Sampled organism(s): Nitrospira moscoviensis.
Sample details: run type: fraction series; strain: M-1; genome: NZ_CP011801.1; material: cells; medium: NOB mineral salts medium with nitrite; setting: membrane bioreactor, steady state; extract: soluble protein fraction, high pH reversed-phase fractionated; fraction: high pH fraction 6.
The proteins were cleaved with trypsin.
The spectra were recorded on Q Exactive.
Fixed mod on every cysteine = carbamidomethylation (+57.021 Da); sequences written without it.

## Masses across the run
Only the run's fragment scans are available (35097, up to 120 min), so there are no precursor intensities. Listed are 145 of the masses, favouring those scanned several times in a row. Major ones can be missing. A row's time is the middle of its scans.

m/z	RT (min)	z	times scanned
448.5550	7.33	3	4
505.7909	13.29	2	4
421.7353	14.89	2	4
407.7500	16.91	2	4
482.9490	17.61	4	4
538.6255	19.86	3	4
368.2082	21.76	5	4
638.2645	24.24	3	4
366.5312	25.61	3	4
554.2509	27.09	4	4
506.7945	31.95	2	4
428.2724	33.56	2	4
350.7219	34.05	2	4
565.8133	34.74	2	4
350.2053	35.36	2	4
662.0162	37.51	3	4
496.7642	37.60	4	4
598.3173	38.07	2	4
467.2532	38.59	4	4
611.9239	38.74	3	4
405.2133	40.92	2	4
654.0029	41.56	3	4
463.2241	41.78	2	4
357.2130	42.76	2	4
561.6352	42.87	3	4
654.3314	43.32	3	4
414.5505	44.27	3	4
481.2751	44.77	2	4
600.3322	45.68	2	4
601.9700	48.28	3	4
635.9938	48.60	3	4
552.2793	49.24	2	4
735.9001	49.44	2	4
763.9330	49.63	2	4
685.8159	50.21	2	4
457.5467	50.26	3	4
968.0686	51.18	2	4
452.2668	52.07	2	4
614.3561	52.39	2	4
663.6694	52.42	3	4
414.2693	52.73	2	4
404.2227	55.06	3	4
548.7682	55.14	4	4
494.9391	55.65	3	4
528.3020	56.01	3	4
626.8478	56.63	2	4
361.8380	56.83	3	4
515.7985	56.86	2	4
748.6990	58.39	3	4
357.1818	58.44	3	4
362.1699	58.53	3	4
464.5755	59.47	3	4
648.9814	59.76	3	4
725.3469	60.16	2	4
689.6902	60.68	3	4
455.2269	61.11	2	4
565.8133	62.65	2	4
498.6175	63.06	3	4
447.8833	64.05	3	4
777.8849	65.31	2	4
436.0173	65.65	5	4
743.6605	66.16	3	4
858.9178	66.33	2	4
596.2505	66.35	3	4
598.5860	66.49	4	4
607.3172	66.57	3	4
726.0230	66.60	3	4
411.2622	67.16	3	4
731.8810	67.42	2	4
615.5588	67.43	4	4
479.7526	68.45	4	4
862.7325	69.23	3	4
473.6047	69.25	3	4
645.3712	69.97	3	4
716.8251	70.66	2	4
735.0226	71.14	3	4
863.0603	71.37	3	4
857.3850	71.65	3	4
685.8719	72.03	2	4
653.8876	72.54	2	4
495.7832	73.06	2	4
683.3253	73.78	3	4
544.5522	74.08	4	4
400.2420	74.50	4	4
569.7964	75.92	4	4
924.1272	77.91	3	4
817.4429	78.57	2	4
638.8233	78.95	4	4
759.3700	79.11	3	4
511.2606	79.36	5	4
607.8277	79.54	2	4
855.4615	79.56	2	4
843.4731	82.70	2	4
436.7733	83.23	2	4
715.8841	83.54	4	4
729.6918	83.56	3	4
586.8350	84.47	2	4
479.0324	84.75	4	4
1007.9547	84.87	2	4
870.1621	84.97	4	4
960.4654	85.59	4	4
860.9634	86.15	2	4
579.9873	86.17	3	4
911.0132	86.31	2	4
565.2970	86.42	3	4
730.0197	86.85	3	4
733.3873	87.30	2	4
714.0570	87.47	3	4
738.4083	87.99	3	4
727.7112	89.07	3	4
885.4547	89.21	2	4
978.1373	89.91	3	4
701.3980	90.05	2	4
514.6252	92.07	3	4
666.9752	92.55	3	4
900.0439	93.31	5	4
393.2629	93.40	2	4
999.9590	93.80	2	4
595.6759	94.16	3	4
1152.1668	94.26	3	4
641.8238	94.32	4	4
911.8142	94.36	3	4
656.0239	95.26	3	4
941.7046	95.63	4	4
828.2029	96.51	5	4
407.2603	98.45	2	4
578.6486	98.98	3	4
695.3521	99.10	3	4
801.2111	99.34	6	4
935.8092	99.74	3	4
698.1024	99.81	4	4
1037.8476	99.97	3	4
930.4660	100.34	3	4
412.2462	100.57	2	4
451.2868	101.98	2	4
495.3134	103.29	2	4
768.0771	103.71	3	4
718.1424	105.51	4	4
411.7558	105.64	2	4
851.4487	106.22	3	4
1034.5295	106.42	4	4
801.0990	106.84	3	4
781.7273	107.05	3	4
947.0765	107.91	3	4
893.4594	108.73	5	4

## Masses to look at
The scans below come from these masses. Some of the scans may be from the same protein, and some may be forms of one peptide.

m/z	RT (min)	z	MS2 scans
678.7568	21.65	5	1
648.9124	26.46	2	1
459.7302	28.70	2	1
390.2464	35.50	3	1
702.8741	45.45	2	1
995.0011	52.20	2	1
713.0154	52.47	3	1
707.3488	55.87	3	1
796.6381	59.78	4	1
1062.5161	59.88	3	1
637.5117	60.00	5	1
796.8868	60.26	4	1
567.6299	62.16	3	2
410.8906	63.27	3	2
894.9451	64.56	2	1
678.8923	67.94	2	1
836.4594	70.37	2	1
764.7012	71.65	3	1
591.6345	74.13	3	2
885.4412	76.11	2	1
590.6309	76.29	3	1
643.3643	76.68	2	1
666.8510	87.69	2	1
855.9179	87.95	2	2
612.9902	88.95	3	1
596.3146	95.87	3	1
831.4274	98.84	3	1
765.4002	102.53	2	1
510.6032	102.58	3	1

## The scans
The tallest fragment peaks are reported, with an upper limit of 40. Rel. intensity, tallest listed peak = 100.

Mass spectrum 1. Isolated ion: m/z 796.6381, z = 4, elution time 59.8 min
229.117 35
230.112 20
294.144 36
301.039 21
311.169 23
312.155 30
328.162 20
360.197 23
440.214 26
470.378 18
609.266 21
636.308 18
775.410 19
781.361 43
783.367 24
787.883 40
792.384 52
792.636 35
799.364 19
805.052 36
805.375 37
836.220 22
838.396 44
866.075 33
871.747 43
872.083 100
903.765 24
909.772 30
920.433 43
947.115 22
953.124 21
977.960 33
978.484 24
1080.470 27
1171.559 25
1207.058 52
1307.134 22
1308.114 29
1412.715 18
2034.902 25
Proposed peptide: QTVELTVANTGDRPIQVGSHCHFFEANR [very likely, 90%]
Fragment matches: y3 = 360.197; y5 = 636.308; y6 = 783.367; y7 = 920.433; y8 = 1080.470; y9^2 = 609.266; y16^2 = 977.960; y20^2 = 1171.559; y20^3 = 781.361; y21^2 = 1207.058; y21^3 = 805.052; y23^2 = 1307.134; y23^3 = 871.747; b2 = 230.112; b3-H2O = 311.169; b3-NH3 = 312.155; b4-H2O = 440.214; parent-NH3^4 = 792.384; int. VE = 229.117; parent-NH3^4 M+1 = 792.636; y23^3 M+1 = 872.083

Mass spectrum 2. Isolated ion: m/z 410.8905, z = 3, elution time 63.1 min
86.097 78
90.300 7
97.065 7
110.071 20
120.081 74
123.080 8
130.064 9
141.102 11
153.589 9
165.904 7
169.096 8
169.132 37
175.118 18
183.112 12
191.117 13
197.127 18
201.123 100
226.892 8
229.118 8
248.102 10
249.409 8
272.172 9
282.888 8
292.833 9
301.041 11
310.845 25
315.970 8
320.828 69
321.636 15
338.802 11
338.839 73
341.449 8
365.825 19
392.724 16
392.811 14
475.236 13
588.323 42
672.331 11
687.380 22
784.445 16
Proposed peptide: DLFAPVLYHR [near certain, 99%]
Fragment matches: y1 = 175.118; y3 = 475.236; y4 = 588.323; y5 = 687.380; y6 = 784.445; y6^2 = 392.724; b2 = 229.118; a2 = 201.123; int. AP-CO = 141.102; int. AP = 169.096; int. PV-CO = 169.132; int. PV = 197.127; imm L/I = 86.097; imm H = 110.071; imm F = 120.081

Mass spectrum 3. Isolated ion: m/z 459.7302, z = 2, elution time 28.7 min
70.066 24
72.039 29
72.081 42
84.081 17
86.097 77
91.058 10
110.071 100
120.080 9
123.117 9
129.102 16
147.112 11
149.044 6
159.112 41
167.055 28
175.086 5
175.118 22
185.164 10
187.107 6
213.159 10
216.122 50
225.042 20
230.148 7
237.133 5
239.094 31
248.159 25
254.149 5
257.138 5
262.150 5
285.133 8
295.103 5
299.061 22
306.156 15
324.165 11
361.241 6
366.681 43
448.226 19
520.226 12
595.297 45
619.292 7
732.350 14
Proposed peptide: SVHFWSR [near certain, 99%]
Fragment matches: y1 = 175.118; y2 = 262.150; y3 = 448.226; y4 = 595.297; y5 = 732.350; y5^2 = 366.681; b2 = 187.107; b3 = 324.165; b3-H2O = 306.156; a2 = 159.112; int. VH = 237.133; int. HF-CO = 257.138; int. HF = 285.133; imm V = 72.081; imm H = 110.071; imm F = 120.080

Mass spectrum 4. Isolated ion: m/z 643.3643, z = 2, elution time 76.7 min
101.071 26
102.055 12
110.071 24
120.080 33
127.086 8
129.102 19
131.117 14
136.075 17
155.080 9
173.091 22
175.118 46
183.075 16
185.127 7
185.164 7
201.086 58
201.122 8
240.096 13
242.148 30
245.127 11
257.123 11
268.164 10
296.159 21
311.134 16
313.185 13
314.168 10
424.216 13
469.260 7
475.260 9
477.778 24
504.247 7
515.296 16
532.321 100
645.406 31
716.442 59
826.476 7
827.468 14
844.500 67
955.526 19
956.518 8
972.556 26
Proposed peptide: EALQQALPFLR [near certain, 99%]
Fragment matches: y1 = 175.118; y4 = 532.321; y5 = 645.406; y6 = 716.442; y7 = 844.500; y8 = 972.556; b2 = 201.086; b3 = 314.168; y4-NH3 = 515.296; y7-NH3 = 827.468; y8-NH3 = 955.526; b2-H2O = 183.075; b3-H2O = 296.159; b4-H2O = 424.216; a1 = 102.055; a2 = 173.091; int. AL = 185.127; int. LQ = 242.148; int. PF = 245.127; int. QQ = 257.123; int. ALQ = 313.185; imm Q = 101.071; imm F = 120.080

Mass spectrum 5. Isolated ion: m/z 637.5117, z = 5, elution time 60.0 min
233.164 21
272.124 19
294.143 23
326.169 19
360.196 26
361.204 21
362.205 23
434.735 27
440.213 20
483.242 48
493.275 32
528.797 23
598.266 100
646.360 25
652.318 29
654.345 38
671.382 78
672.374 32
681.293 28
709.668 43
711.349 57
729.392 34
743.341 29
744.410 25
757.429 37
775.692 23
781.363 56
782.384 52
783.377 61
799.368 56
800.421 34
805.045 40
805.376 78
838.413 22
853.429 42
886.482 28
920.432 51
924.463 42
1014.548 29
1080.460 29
The same neutral mass as scan 1, in a different charge state and at about the same time. Recurring here: scan 1's y3, y6, y7, y8, y20^3 and y21^3.
Proposed peptide: QTVELTVANTGDRPIQVGSHCHFFEANR [very likely, 90%]
Fragment matches: y3 = 360.196; y6 = 783.377; y7 = 920.432; y8 = 1080.460; y11^2 = 681.293; y16^3 = 652.318; y18^3 = 709.668; y19^3 = 743.341; y20^3 = 781.363; y21^3 = 805.045; b4-H2O = 440.213; b6-H2O = 654.345; y21^3 M+1 = 805.376

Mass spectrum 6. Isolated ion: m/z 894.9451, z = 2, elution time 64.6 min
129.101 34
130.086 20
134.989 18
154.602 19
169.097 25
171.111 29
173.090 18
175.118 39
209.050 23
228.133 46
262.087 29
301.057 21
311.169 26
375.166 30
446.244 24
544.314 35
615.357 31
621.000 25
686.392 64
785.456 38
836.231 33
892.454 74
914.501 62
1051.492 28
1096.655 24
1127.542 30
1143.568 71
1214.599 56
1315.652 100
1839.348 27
Proposed peptide: LGGM(ox)VTANDEVAAALQGR [near certain, 99%]
Fragment matches: y1 = 175.118; y5 = 544.314; y6 = 615.357; y7 = 686.392; y8 = 785.456; y9 = 914.501; y11 = 1143.568; y12 = 1214.599; y13 = 1315.652; b2 = 171.111; b3 = 228.133; b4 = 375.166; b4-CH4SO = 311.169; int. TA = 173.090

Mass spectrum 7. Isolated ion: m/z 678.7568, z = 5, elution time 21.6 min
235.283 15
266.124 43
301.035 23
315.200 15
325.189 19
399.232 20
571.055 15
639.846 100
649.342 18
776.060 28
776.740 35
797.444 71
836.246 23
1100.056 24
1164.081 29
Proposed peptide: HQSAGQAAPTSRPASSRPSPPSAVHKPVQSAPAK selected as M+2 [toss-up, 60%]; or none of these [toss-up, 40%]
Fragment matches: y3 = 315.200; y8 = 797.444; y8^2 = 399.232; b2 = 266.124; b24^3 = 776.060; int. PVQ = 325.189

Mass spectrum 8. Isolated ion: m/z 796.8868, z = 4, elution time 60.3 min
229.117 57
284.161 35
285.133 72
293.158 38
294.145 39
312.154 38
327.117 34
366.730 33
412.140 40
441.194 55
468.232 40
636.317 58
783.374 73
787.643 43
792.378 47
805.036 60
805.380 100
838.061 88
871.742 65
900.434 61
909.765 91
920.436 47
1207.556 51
Proposed peptide: QTVELTVANTGDRPIQVGSHCHFFEANR selected as M+1 [toss-up, 50%]; or QTVELTVAN(deam)TGDRPIQVGSHCHFFEANR [long shot, 10%]; or none of these [toss-up, 40%]
Fragment matches, assuming the first: y5 = 636.317; y6 = 783.374; y7 = 920.436; y21^3 = 805.036; y22^3 = 838.061; y23^3 = 871.742; b3-NH3 = 312.154; b4-NH3 = 441.194; parent-NH3^4 = 792.378; int. VE = 229.117; int. HF = 285.133

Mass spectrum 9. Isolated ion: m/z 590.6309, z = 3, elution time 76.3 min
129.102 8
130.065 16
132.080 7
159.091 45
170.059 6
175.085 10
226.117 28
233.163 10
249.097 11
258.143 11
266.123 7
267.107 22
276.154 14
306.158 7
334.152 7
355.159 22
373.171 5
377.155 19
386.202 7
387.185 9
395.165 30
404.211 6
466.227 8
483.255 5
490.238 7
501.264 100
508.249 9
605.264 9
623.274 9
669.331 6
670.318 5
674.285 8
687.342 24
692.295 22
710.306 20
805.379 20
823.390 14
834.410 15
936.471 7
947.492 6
Proposed peptide: EHQIDSILFWPQEK [near certain, 99%]
Fragment matches: y2 = 276.154; y3 = 404.211; y4 = 501.264; y5 = 687.342; y6 = 834.410; y7 = 947.492; b2 = 267.107; b3 = 395.165; b4 = 508.249; b5 = 623.274; b6 = 710.306; b7 = 823.390; b8 = 936.471; y1-H2O = 129.102; y2-H2O = 258.143; y3-H2O = 386.202; y3-NH3 = 387.185; y4-H2O = 483.255; y5-H2O = 669.331; y5-NH3 = 670.318; b2-H2O = 249.097; b3-H2O = 377.155; b4-H2O = 490.238; b5-H2O = 605.264; b6-H2O = 692.295; b7-H2O = 805.379; int. PQ = 226.117; int. HQ = 266.123; int. FW-CO = 306.158; int. FW = 334.152; int. PQE = 355.159; imm W = 159.091

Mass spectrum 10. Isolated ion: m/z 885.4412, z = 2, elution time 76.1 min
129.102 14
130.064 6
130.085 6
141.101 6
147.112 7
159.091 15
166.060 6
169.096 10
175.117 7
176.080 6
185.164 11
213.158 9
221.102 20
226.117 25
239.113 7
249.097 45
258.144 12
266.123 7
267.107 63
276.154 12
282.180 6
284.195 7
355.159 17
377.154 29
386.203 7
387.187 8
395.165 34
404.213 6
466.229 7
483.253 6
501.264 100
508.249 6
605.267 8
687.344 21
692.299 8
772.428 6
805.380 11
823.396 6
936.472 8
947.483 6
The same neutral mass as scan 9, in a different charge state and at about the same time. Shared peaks include scan 9's b4, b7, b8, y2, y3, y4, y5 and y7.
Proposed peptide: EHQIDSILFWPQEK [near certain, 99%]
Fragment matches: y1 = 147.112; y2 = 276.154; y3 = 404.213; y4 = 501.264; y5 = 687.344; y7 = 947.483; b2 = 267.107; b3 = 395.165; b4 = 508.249; b7 = 823.396; b8 = 936.472; y1-H2O = 129.102; y1-NH3 = 130.085; y2-H2O = 258.144; y3-H2O = 386.203; y3-NH3 = 387.187; y4-H2O = 483.253; b2-H2O = 249.097; b3-H2O = 377.154; b5-H2O = 605.267; b6-H2O = 692.299; b7-H2O = 805.380; a2 = 239.113; int. PQ = 226.117; int. HQ = 266.123; int. PQE = 355.159; imm W = 159.091

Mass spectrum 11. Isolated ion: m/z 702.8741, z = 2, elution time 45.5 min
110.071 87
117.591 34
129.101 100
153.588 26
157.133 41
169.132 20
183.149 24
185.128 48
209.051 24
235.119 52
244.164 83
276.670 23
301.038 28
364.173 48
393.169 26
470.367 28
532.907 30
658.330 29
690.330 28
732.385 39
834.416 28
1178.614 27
Proposed peptide: KTVEIAAYADAPR [toss-up, 60%]; or none of these [toss-up, 40%]
Fragment matches: y8 = 834.416

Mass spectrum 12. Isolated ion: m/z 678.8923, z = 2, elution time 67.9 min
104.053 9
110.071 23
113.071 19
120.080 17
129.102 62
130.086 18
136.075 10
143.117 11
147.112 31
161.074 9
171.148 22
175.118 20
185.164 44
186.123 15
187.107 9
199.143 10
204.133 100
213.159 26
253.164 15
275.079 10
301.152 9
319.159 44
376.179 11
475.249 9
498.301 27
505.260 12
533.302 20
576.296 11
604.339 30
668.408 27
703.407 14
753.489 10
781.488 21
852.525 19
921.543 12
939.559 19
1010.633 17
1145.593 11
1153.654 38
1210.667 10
Proposed peptide: LRLDGLIASVDGK [near certain, 99%]
Fragment matches: y1 = 147.112; y2 = 204.133; y3 = 319.159; y5 = 505.260; y6 = 576.296; b4 = 498.301; b6 = 668.408; b7 = 781.488; b8 = 852.525; b9 = 939.559; b11 = 1153.654; b12 = 1210.667; y1-H2O = 129.102; y1-NH3 = 130.086; y2-H2O = 186.123; y2-NH3 = 187.107; y3-H2O = 301.152; b2-NH3 = 253.164; b9-H2O = 921.543; a7 = 753.489

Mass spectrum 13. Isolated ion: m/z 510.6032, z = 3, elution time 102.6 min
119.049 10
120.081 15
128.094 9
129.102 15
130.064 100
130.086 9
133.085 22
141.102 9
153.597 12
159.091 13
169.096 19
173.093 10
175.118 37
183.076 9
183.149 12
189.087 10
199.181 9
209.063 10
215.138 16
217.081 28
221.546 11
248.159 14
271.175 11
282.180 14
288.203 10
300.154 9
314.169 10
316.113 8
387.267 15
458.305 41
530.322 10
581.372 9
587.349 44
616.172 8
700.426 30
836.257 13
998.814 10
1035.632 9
Proposed peptide: TDEAWGGILEAVLR [near certain, 99%]
Fragment matches: y1 = 175.118; y2 = 288.203; y3 = 387.267; y4 = 458.305; y5 = 587.349; y6 = 700.426; b2 = 217.081; y2-NH3 = 271.175; a2 = 189.087; int. EAV = 300.154; int. LEA = 314.169; int. DEA = 316.113; imm W = 159.091

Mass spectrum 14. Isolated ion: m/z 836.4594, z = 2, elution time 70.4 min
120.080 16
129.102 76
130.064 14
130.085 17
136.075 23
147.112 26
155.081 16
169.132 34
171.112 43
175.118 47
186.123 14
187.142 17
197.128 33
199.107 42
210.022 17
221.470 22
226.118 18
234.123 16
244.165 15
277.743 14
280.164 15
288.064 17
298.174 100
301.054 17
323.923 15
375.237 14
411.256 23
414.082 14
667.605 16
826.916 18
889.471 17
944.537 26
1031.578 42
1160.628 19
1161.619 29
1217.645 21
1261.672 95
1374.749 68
Proposed peptide: TPVLTESLNTLQTVR [very likely, 90%]
Fragment matches: y1 = 175.118; y3 = 375.237; y8 = 944.537; y9 = 1031.578; y10 = 1160.628; y11 = 1261.672; y12 = 1374.749; b2 = 199.107; b3 = 298.174; b4 = 411.256; b3-H2O = 280.164; a2 = 171.112; int. PV-CO = 169.132; int. PV = 197.128

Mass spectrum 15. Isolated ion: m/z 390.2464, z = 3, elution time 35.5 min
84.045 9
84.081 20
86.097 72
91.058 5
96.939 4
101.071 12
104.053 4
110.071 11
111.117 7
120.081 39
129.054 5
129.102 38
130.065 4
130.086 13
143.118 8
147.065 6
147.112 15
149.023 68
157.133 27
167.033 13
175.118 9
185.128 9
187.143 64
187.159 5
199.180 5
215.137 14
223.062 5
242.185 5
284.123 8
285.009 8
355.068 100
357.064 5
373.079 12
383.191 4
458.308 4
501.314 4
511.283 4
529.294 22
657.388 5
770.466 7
Proposed peptide: TLAIIKPDAVK [near certain, 99%]
Fragment matches: y1 = 147.112; y5 = 529.294; y6 = 657.388; y7 = 770.466; b2 = 215.137; y1-H2O = 129.102; y1-NH3 = 130.086; y5-H2O = 511.283; a2 = 187.143; int. PDA = 284.123; int. PDAV = 383.191; imm K-NH3 = 84.081; imm L/I = 86.097

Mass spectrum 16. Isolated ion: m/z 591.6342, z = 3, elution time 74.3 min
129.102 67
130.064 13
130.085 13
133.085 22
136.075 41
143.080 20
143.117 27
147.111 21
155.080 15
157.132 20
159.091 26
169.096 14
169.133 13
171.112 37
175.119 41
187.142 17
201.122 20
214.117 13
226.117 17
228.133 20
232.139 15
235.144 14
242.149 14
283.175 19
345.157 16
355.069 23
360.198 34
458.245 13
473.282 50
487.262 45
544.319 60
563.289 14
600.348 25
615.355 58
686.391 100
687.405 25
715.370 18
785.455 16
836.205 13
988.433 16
Relative to scan 6, the neutral mass is about 15.99 Da lighter. Recurring here: that scan's b2, b3, y1, y5, y6, y7 and y8.
Proposed peptide: LGGMVTANDEVAAALQGR [near certain, 99%]
Fragment matches: y1 = 175.119; y2 = 232.139; y3 = 360.198; y4 = 473.282; y5 = 544.319; y6 = 615.355; y7 = 686.391; y8 = 785.455; b2 = 171.112; b3 = 228.133; b5 = 458.245; b10 = 988.433; y11-H2O^2 = 563.289; a2 = 143.117; int. AA = 143.080; int. VT = 201.122; int. AAA = 214.117; int. LQ = 242.149; int. GGMV = 345.157

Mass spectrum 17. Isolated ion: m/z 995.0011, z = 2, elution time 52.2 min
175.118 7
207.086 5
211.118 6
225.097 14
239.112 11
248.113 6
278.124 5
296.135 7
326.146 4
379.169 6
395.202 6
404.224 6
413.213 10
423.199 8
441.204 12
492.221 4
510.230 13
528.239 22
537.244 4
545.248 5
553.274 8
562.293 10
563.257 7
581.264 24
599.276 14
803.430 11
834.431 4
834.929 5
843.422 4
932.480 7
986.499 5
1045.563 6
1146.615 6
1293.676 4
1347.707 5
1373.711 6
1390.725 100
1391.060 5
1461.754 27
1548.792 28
Proposed peptide: TTTHSAPFTLEQIGTGTAR [near certain, 99%]
Fragment matches: y1 = 175.118; y4 = 404.224; y6 = 562.293; y8 = 803.430; y9 = 932.480; y10 = 1045.563; y11 = 1146.615; y12 = 1293.676; y13 = 1390.725; y14 = 1461.754; y15 = 1548.792; y16^2 = 843.422; b4 = 441.204; b5 = 528.239; b6 = 599.276; y13-NH3 = 1373.711; y16-H2O^2 = 834.431; y16-NH3^2 = 834.929; b4-H2O = 423.199; b5-H2O = 510.230; b6-H2O = 581.264; a4 = 413.213; parent-NH3^2 = 986.499; int. HS-H2O = 207.086; int. TH-CO = 211.118; int. HS = 225.097; int. TH = 239.112; int. HSA-H2O = 278.124; int. HSA = 296.135; int. THS = 326.146

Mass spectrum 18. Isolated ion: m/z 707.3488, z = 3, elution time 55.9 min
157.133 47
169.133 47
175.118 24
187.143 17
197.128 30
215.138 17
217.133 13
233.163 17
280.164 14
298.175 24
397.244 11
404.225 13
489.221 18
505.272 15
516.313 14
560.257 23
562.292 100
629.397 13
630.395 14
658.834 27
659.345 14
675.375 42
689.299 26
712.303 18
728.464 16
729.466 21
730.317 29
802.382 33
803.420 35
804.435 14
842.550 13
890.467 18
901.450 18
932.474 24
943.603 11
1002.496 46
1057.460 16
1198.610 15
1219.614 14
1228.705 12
Compared with scan 17, the neutral mass is about 131.04 Da heavier. The peaks in common include scan 17's y1, y4, y6 and y9. Shifted by that mass: scan 17's b6 to 730.317 (b7 here).
Proposed peptide: MTTTHSAPFTLEQIGTGTAR [very likely, 90%]
Fragment matches: y1 = 175.118; y4 = 404.225; y5 = 505.272; y6 = 562.292; y7 = 675.375; y9 = 932.474; b7 = 730.317; b7-H2O = 712.303
Another precursor seems to contribute: LTPVTVIEAGPCR (2+), giving b2 = 215.138; y4 = 489.221; y5 = 560.257; y6 = 689.299; y7 = 802.382; y8 = 901.450; y9 = 1002.496

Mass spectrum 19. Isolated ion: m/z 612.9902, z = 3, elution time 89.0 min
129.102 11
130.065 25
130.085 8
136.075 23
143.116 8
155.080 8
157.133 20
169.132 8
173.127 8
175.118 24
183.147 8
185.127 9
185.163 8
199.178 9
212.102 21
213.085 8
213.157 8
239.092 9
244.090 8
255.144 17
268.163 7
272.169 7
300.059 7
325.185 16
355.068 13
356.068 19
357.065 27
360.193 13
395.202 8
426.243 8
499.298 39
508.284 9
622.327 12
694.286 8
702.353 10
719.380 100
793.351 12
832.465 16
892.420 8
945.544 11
Proposed peptide: LACEGYVVIIPNLYGR [near certain, 99%]
Fragment matches: y1 = 175.118; y3 = 395.202; y4 = 508.284; y5 = 622.327; y6 = 719.380; y6^2 = 360.193; y7 = 832.465; y8 = 945.544; b2 = 185.127; b6 = 694.286; b7 = 793.351; b8 = 892.420; y6-NH3 = 702.353; a2 = 157.133; int. VI-CO = 185.163; int. PN = 212.102; int. VI = 213.157; int. IPN = 325.185; imm Y = 136.075

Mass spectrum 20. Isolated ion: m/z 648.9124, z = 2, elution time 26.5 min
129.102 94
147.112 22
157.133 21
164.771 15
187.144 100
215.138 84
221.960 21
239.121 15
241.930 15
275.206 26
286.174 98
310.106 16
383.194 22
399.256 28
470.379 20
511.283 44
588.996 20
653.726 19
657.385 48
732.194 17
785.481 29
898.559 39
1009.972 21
Compared with scan 15, the neutral mass is about 128.09 Da heavier. Recurring here: that scan's b2 and y1. Moved by the same mass: that scan's y5 to 657.385 (y6 here), y6 to 785.481 (y7 here), y7 to 898.559 (y8 here).
Proposed peptide: TLAIIKPDAVKK [near certain, 99%]
Fragment matches: y1 = 147.112; y2 = 275.206; y6 = 657.385; y7 = 785.481; y8 = 898.559; b2 = 215.138; b3 = 286.174; b4 = 399.256; y1-H2O = 129.102; a2 = 187.144; int. PDAVK = 511.283

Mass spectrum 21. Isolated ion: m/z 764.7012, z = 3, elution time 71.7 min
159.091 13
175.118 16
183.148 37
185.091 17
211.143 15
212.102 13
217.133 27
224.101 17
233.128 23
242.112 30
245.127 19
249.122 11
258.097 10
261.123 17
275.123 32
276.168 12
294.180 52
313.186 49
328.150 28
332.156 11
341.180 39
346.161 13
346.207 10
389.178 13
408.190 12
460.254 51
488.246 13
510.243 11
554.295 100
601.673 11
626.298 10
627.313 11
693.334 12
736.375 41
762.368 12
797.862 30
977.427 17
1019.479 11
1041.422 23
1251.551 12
Proposed peptide: FPSGVPIPTHTDQM(ox)VDPYFK [very likely, 90%]
Fragment matches: y2 = 294.180; y4 = 554.295; y13^2 = 797.862; b2 = 245.127; b3 = 332.156; b4 = 389.178; b5 = 488.246; y2-H2O = 276.168; a2 = 217.133; a5 = 460.254; int. PSG-H2O = 224.101; int. PSG = 242.112; int. PSGV = 341.180; int. PYF = 408.190

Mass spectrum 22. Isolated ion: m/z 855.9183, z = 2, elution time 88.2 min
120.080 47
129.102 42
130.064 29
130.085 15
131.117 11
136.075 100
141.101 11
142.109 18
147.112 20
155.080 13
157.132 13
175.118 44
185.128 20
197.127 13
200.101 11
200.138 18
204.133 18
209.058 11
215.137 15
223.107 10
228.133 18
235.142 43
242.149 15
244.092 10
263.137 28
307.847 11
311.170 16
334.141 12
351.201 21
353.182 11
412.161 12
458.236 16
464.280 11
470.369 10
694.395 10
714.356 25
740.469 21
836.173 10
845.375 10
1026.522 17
Proposed peptide: VYTSYAGVYDQIFGK [very likely, 90%]
Fragment matches: y1 = 147.112; y2 = 204.133; y3 = 351.201; y4 = 464.280; y9 = 1026.522; b2 = 263.137; y1-H2O = 129.102; y1-NH3 = 130.085; a2 = 235.142; int. AGV = 228.133; imm F = 120.080; imm Y = 136.075

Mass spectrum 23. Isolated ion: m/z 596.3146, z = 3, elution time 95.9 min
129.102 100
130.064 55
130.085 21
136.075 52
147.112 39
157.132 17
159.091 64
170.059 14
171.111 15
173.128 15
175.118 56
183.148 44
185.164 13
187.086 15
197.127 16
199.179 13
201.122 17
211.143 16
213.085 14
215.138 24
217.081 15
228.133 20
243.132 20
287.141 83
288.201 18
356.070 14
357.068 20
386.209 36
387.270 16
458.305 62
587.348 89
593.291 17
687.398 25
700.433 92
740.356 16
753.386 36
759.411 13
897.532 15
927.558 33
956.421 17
Against scan 13, the neutral mass is about 257.13 Da heavier. Shared peaks include scan 13's y1, y2, y3, y4, y5 and y6.
Proposed peptide: EKTDEAWGGILEAVLR [very likely, 90%]
Fragment matches: y1 = 175.118; y2 = 288.201; y3 = 387.270; y4 = 458.305; y5 = 587.348; y6 = 700.433; y9 = 927.558; int. GGI = 228.133; imm W = 159.091

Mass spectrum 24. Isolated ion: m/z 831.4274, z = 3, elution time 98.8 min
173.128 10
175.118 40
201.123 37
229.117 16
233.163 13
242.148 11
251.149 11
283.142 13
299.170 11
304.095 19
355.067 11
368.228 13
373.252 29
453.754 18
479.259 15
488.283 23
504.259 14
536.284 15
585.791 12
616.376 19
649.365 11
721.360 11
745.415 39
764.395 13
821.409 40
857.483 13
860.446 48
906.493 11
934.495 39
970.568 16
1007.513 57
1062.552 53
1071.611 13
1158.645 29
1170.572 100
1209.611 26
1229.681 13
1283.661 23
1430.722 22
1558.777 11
Proposed peptide: DILHGIDGIQFIYFDEKDVVR [near certain, 99%]
Fragment matches: y1 = 175.118; y3 = 373.252; y4 = 488.283; y5 = 616.376; y6 = 745.415; y7 = 860.446; y8 = 1007.513; y8^2 = 504.259; y9 = 1170.572; y9^2 = 585.791; y10 = 1283.661; y11 = 1430.722; y12 = 1558.777; b2 = 229.117; b4 = 479.259; b5 = 536.284; b6 = 649.365; b7 = 764.395; b8 = 821.409; b9 = 934.495; b10 = 1062.552; b11 = 1209.611; a2 = 201.123; int. IQ = 242.148; int. LH = 251.149; int. GIQ = 299.170

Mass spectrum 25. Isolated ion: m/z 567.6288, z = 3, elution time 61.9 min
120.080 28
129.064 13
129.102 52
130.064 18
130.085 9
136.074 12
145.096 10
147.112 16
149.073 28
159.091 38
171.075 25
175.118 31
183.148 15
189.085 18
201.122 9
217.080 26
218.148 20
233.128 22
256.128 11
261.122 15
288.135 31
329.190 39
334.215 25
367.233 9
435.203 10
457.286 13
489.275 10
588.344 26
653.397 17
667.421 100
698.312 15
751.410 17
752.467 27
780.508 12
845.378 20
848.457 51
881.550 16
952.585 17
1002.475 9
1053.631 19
Proposed peptide: TDGGMWTATIPLKPGR [near certain, 99%]
Fragment matches: y1 = 175.118; y3 = 329.190; y4 = 457.286; y6 = 667.421; y6^2 = 334.215; y7 = 780.508; y8 = 881.550; y9 = 952.585; y10 = 1053.631; b2 = 217.080; a2 = 189.085; imm W = 159.091

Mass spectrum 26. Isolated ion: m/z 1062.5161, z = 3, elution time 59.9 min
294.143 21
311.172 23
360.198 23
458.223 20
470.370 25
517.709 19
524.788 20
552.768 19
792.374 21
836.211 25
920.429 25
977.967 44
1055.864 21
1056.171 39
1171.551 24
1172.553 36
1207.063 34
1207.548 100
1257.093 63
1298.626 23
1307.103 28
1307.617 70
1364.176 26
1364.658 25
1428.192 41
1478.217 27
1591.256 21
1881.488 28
Proposed peptide: QTVELTVANTGDRPIQVGSHCHFFEANR selected as M+2 [very likely, 85%]; or none of these [long shot, 15%]
Fragment matches: y3 = 360.198; y7 = 920.429; y16^2 = 977.967; y20^2 = 1171.551; y21^2 = 1207.063; y23^2 = 1307.103; y25^2 = 1428.192; b4 = 458.223; y23-NH3^2 = 1298.626; b3-H2O = 311.172; parent-H2O^3 = 1055.864; parent-NH3^3 = 1056.171

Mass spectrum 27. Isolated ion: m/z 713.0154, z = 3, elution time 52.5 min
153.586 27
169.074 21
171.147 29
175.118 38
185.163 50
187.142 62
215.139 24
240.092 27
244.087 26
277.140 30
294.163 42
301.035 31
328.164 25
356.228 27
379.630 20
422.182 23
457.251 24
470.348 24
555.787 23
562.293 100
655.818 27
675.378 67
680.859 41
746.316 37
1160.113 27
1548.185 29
Proposed peptide: M(ox)TTTHSAPFTLEQIGTGTAR selected as M+1 [very likely, 90%]
Fragment matches: y1 = 175.118; y6 = 562.293; y7 = 675.378; b7 = 746.316; b8^2 = 422.182

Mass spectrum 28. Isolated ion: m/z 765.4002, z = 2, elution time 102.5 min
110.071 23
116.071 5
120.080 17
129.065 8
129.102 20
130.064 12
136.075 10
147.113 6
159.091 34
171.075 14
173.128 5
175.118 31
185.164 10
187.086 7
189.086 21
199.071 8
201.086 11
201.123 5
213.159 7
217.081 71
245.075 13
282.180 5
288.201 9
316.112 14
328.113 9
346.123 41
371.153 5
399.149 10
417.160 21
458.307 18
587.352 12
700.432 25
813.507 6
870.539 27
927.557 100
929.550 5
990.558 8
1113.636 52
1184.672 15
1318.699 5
Same neutral mass as scan 13, in a different charge state and at about the same time. Shared peaks include scan 13's b2, y1, y2, y4, y5 and y6.
Proposed peptide: TDEAWGGILEAVLR [near certain, 99%]
Fragment matches: y1 = 175.118; y2 = 288.201; y4 = 458.307; y5 = 587.352; y6 = 700.432; y7 = 813.507; y8 = 870.539; y9 = 927.557; y10 = 1113.636; y11 = 1184.672; b2 = 217.081; b3 = 346.123; b4 = 417.160; b2-H2O = 199.071; b3-H2O = 328.113; b4-H2O = 399.149; a2 = 189.086; int. VL-CO = 185.164; int. EA = 201.086; int. VL = 213.159; int. DE = 245.075; int. DEA = 316.112; imm W = 159.091

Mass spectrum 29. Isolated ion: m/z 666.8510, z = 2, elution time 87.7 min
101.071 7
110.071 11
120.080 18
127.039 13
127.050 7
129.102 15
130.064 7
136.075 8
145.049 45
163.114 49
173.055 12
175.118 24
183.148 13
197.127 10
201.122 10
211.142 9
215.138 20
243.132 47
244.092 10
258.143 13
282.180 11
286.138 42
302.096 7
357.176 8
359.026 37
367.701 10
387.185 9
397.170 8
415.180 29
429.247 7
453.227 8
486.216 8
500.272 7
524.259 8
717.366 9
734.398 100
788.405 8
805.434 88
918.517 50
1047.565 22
Proposed peptide: GDIEIAPLAFMR [near certain, 99%]
Fragment matches: y1 = 175.118; y3 = 453.227; y4 = 524.259; y6 = 734.398; y6^2 = 367.701; y7 = 805.434; y8 = 918.517; y9 = 1047.565; b2 = 173.055; b3 = 286.138; b4 = 415.180; y6-NH3 = 717.366; y7-NH3 = 788.405; b4-H2O = 397.170; a3 = 258.143; a4 = 387.185; int. PL-CO = 183.148; int. PL = 211.142; int. IE-CO = 215.138; int. IE = 243.132; int. IAP = 282.180; int. PLAF = 429.247; imm F = 120.080

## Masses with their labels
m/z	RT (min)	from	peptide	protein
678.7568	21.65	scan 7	HQSAGQAAPTSRPASSRPSPPSAVHKPVQSAPAK selected as M+2 (uncertain)	ybeZ, if the peptide is right
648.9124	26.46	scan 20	TLAIIKPDAVKK	ndk
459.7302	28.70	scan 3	SVHFWSR	hisI
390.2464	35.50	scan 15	TLAIIKPDAVK	ndk
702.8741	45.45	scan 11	KTVEIAAYADAPR (uncertain)	Putative Carboxymethylenebutenolidase (A0A0K2GDG4), if the peptide is right
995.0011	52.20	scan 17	TTTHSAPFTLEQIGTGTAR	Putative Carboxymethylenebutenolidase (A0A0K2GDG4)
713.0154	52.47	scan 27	M(ox)TTTHSAPFTLEQIGTGTAR selected as M+1	Putative Carboxymethylenebutenolidase (A0A0K2GDG4)
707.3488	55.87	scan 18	MTTTHSAPFTLEQIGTGTAR	Putative Carboxymethylenebutenolidase (A0A0K2GDG4)
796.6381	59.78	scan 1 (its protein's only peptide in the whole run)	QTVELTVANTGDRPIQVGSHCHFFEANR	ureB (rests on one peptide)
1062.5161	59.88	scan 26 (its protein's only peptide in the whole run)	QTVELTVANTGDRPIQVGSHCHFFEANR selected as M+2	ureB (rests on one peptide)
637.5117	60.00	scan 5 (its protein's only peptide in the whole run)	QTVELTVANTGDRPIQVGSHCHFFEANR	ureB (rests on one peptide)
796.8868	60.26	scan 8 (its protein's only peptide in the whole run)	QTVELTVANTGDRPIQVGSHCHFFEANR selected as M+1 (only a guess)	ureB, if the peptide is right (rests on one peptide)
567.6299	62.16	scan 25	TDGGMWTATIPLKPGR	Putative Glycosyl hydrolase, family 13 (A0A0K2G926)
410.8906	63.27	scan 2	DLFAPVLYHR	Putative Carboxymethylenebutenolidase (A0A0K2GDG4)
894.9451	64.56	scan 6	LGGM(ox)VTANDEVAAALQGR	Putative Carboxymethylenebutenolidase (A0A0K2GDG4)
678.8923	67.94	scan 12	LRLDGLIASVDGK	hemC
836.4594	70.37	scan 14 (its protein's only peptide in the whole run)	TPVLTESLNTLQTVR	rpoD (rests on one peptide)
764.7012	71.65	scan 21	FPSGVPIPTHTDQM(ox)VDPYFK	Putative Carboxymethylenebutenolidase (A0A0K2GDG4)
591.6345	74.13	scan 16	LGGMVTANDEVAAALQGR	Putative Carboxymethylenebutenolidase (A0A0K2GDG4)
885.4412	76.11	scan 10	EHQIDSILFWPQEK	Putative Carboxymethylenebutenolidase (A0A0K2GDG4)
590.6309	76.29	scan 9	EHQIDSILFWPQEK	Putative Carboxymethylenebutenolidase (A0A0K2GDG4)
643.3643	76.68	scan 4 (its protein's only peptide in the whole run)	EALQQALPFLR	Nucleotidyl transferase AbiEii/AbiGii toxin family protein (A0A0K2GJ99) (rests on one peptide)
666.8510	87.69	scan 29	GDIEIAPLAFMR	ybeZ
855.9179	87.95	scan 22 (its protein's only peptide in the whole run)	VYTSYAGVYDQIFGK	pmtA (rests on one peptide)
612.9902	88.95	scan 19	LACEGYVVIIPNLYGR	Putative Carboxymethylenebutenolidase (A0A0K2GDG4)
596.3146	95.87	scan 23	EKTDEAWGGILEAVLR	hisI
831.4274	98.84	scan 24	DILHGIDGIQFIYFDEKDVVR	ybeZ
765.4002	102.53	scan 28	TDEAWGGILEAVLR	hisI
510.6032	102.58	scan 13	TDEAWGGILEAVLR	hisI

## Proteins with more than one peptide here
- Scans 2, 6, 9, 10, 16, 17, 18, 19, 21 and 27: 7 peptides of Putative Carboxymethylenebutenolidase (NITMOv2_2241, A0A0K2GDG4). These scans cover residues 1-40, 46-59, 85-118 and 187-196 of its 266 residues. Scan 11 may belong here too.
- Scans 3, 13, 23 and 28: 3 peptides of Histidine biosynthesis bifunctional protein HisIE (hisI, A0A0K2G8U1). These scans cover residues 48-54 and 116-131 of its 230 residues.
- Scans 15 and 20: 2 peptides of Nucleoside diphosphate kinase (ndk, A0A0K2GCA5). These scans cover residues 5-16 of its 139 residues.
- Scans 24 and 29: 2 peptides of PhoH-like protein (ybeZ, A0A0K2GJL4). These scans cover residues 215-226 and 285-305 of its 359 residues. Scan 7 may belong here too.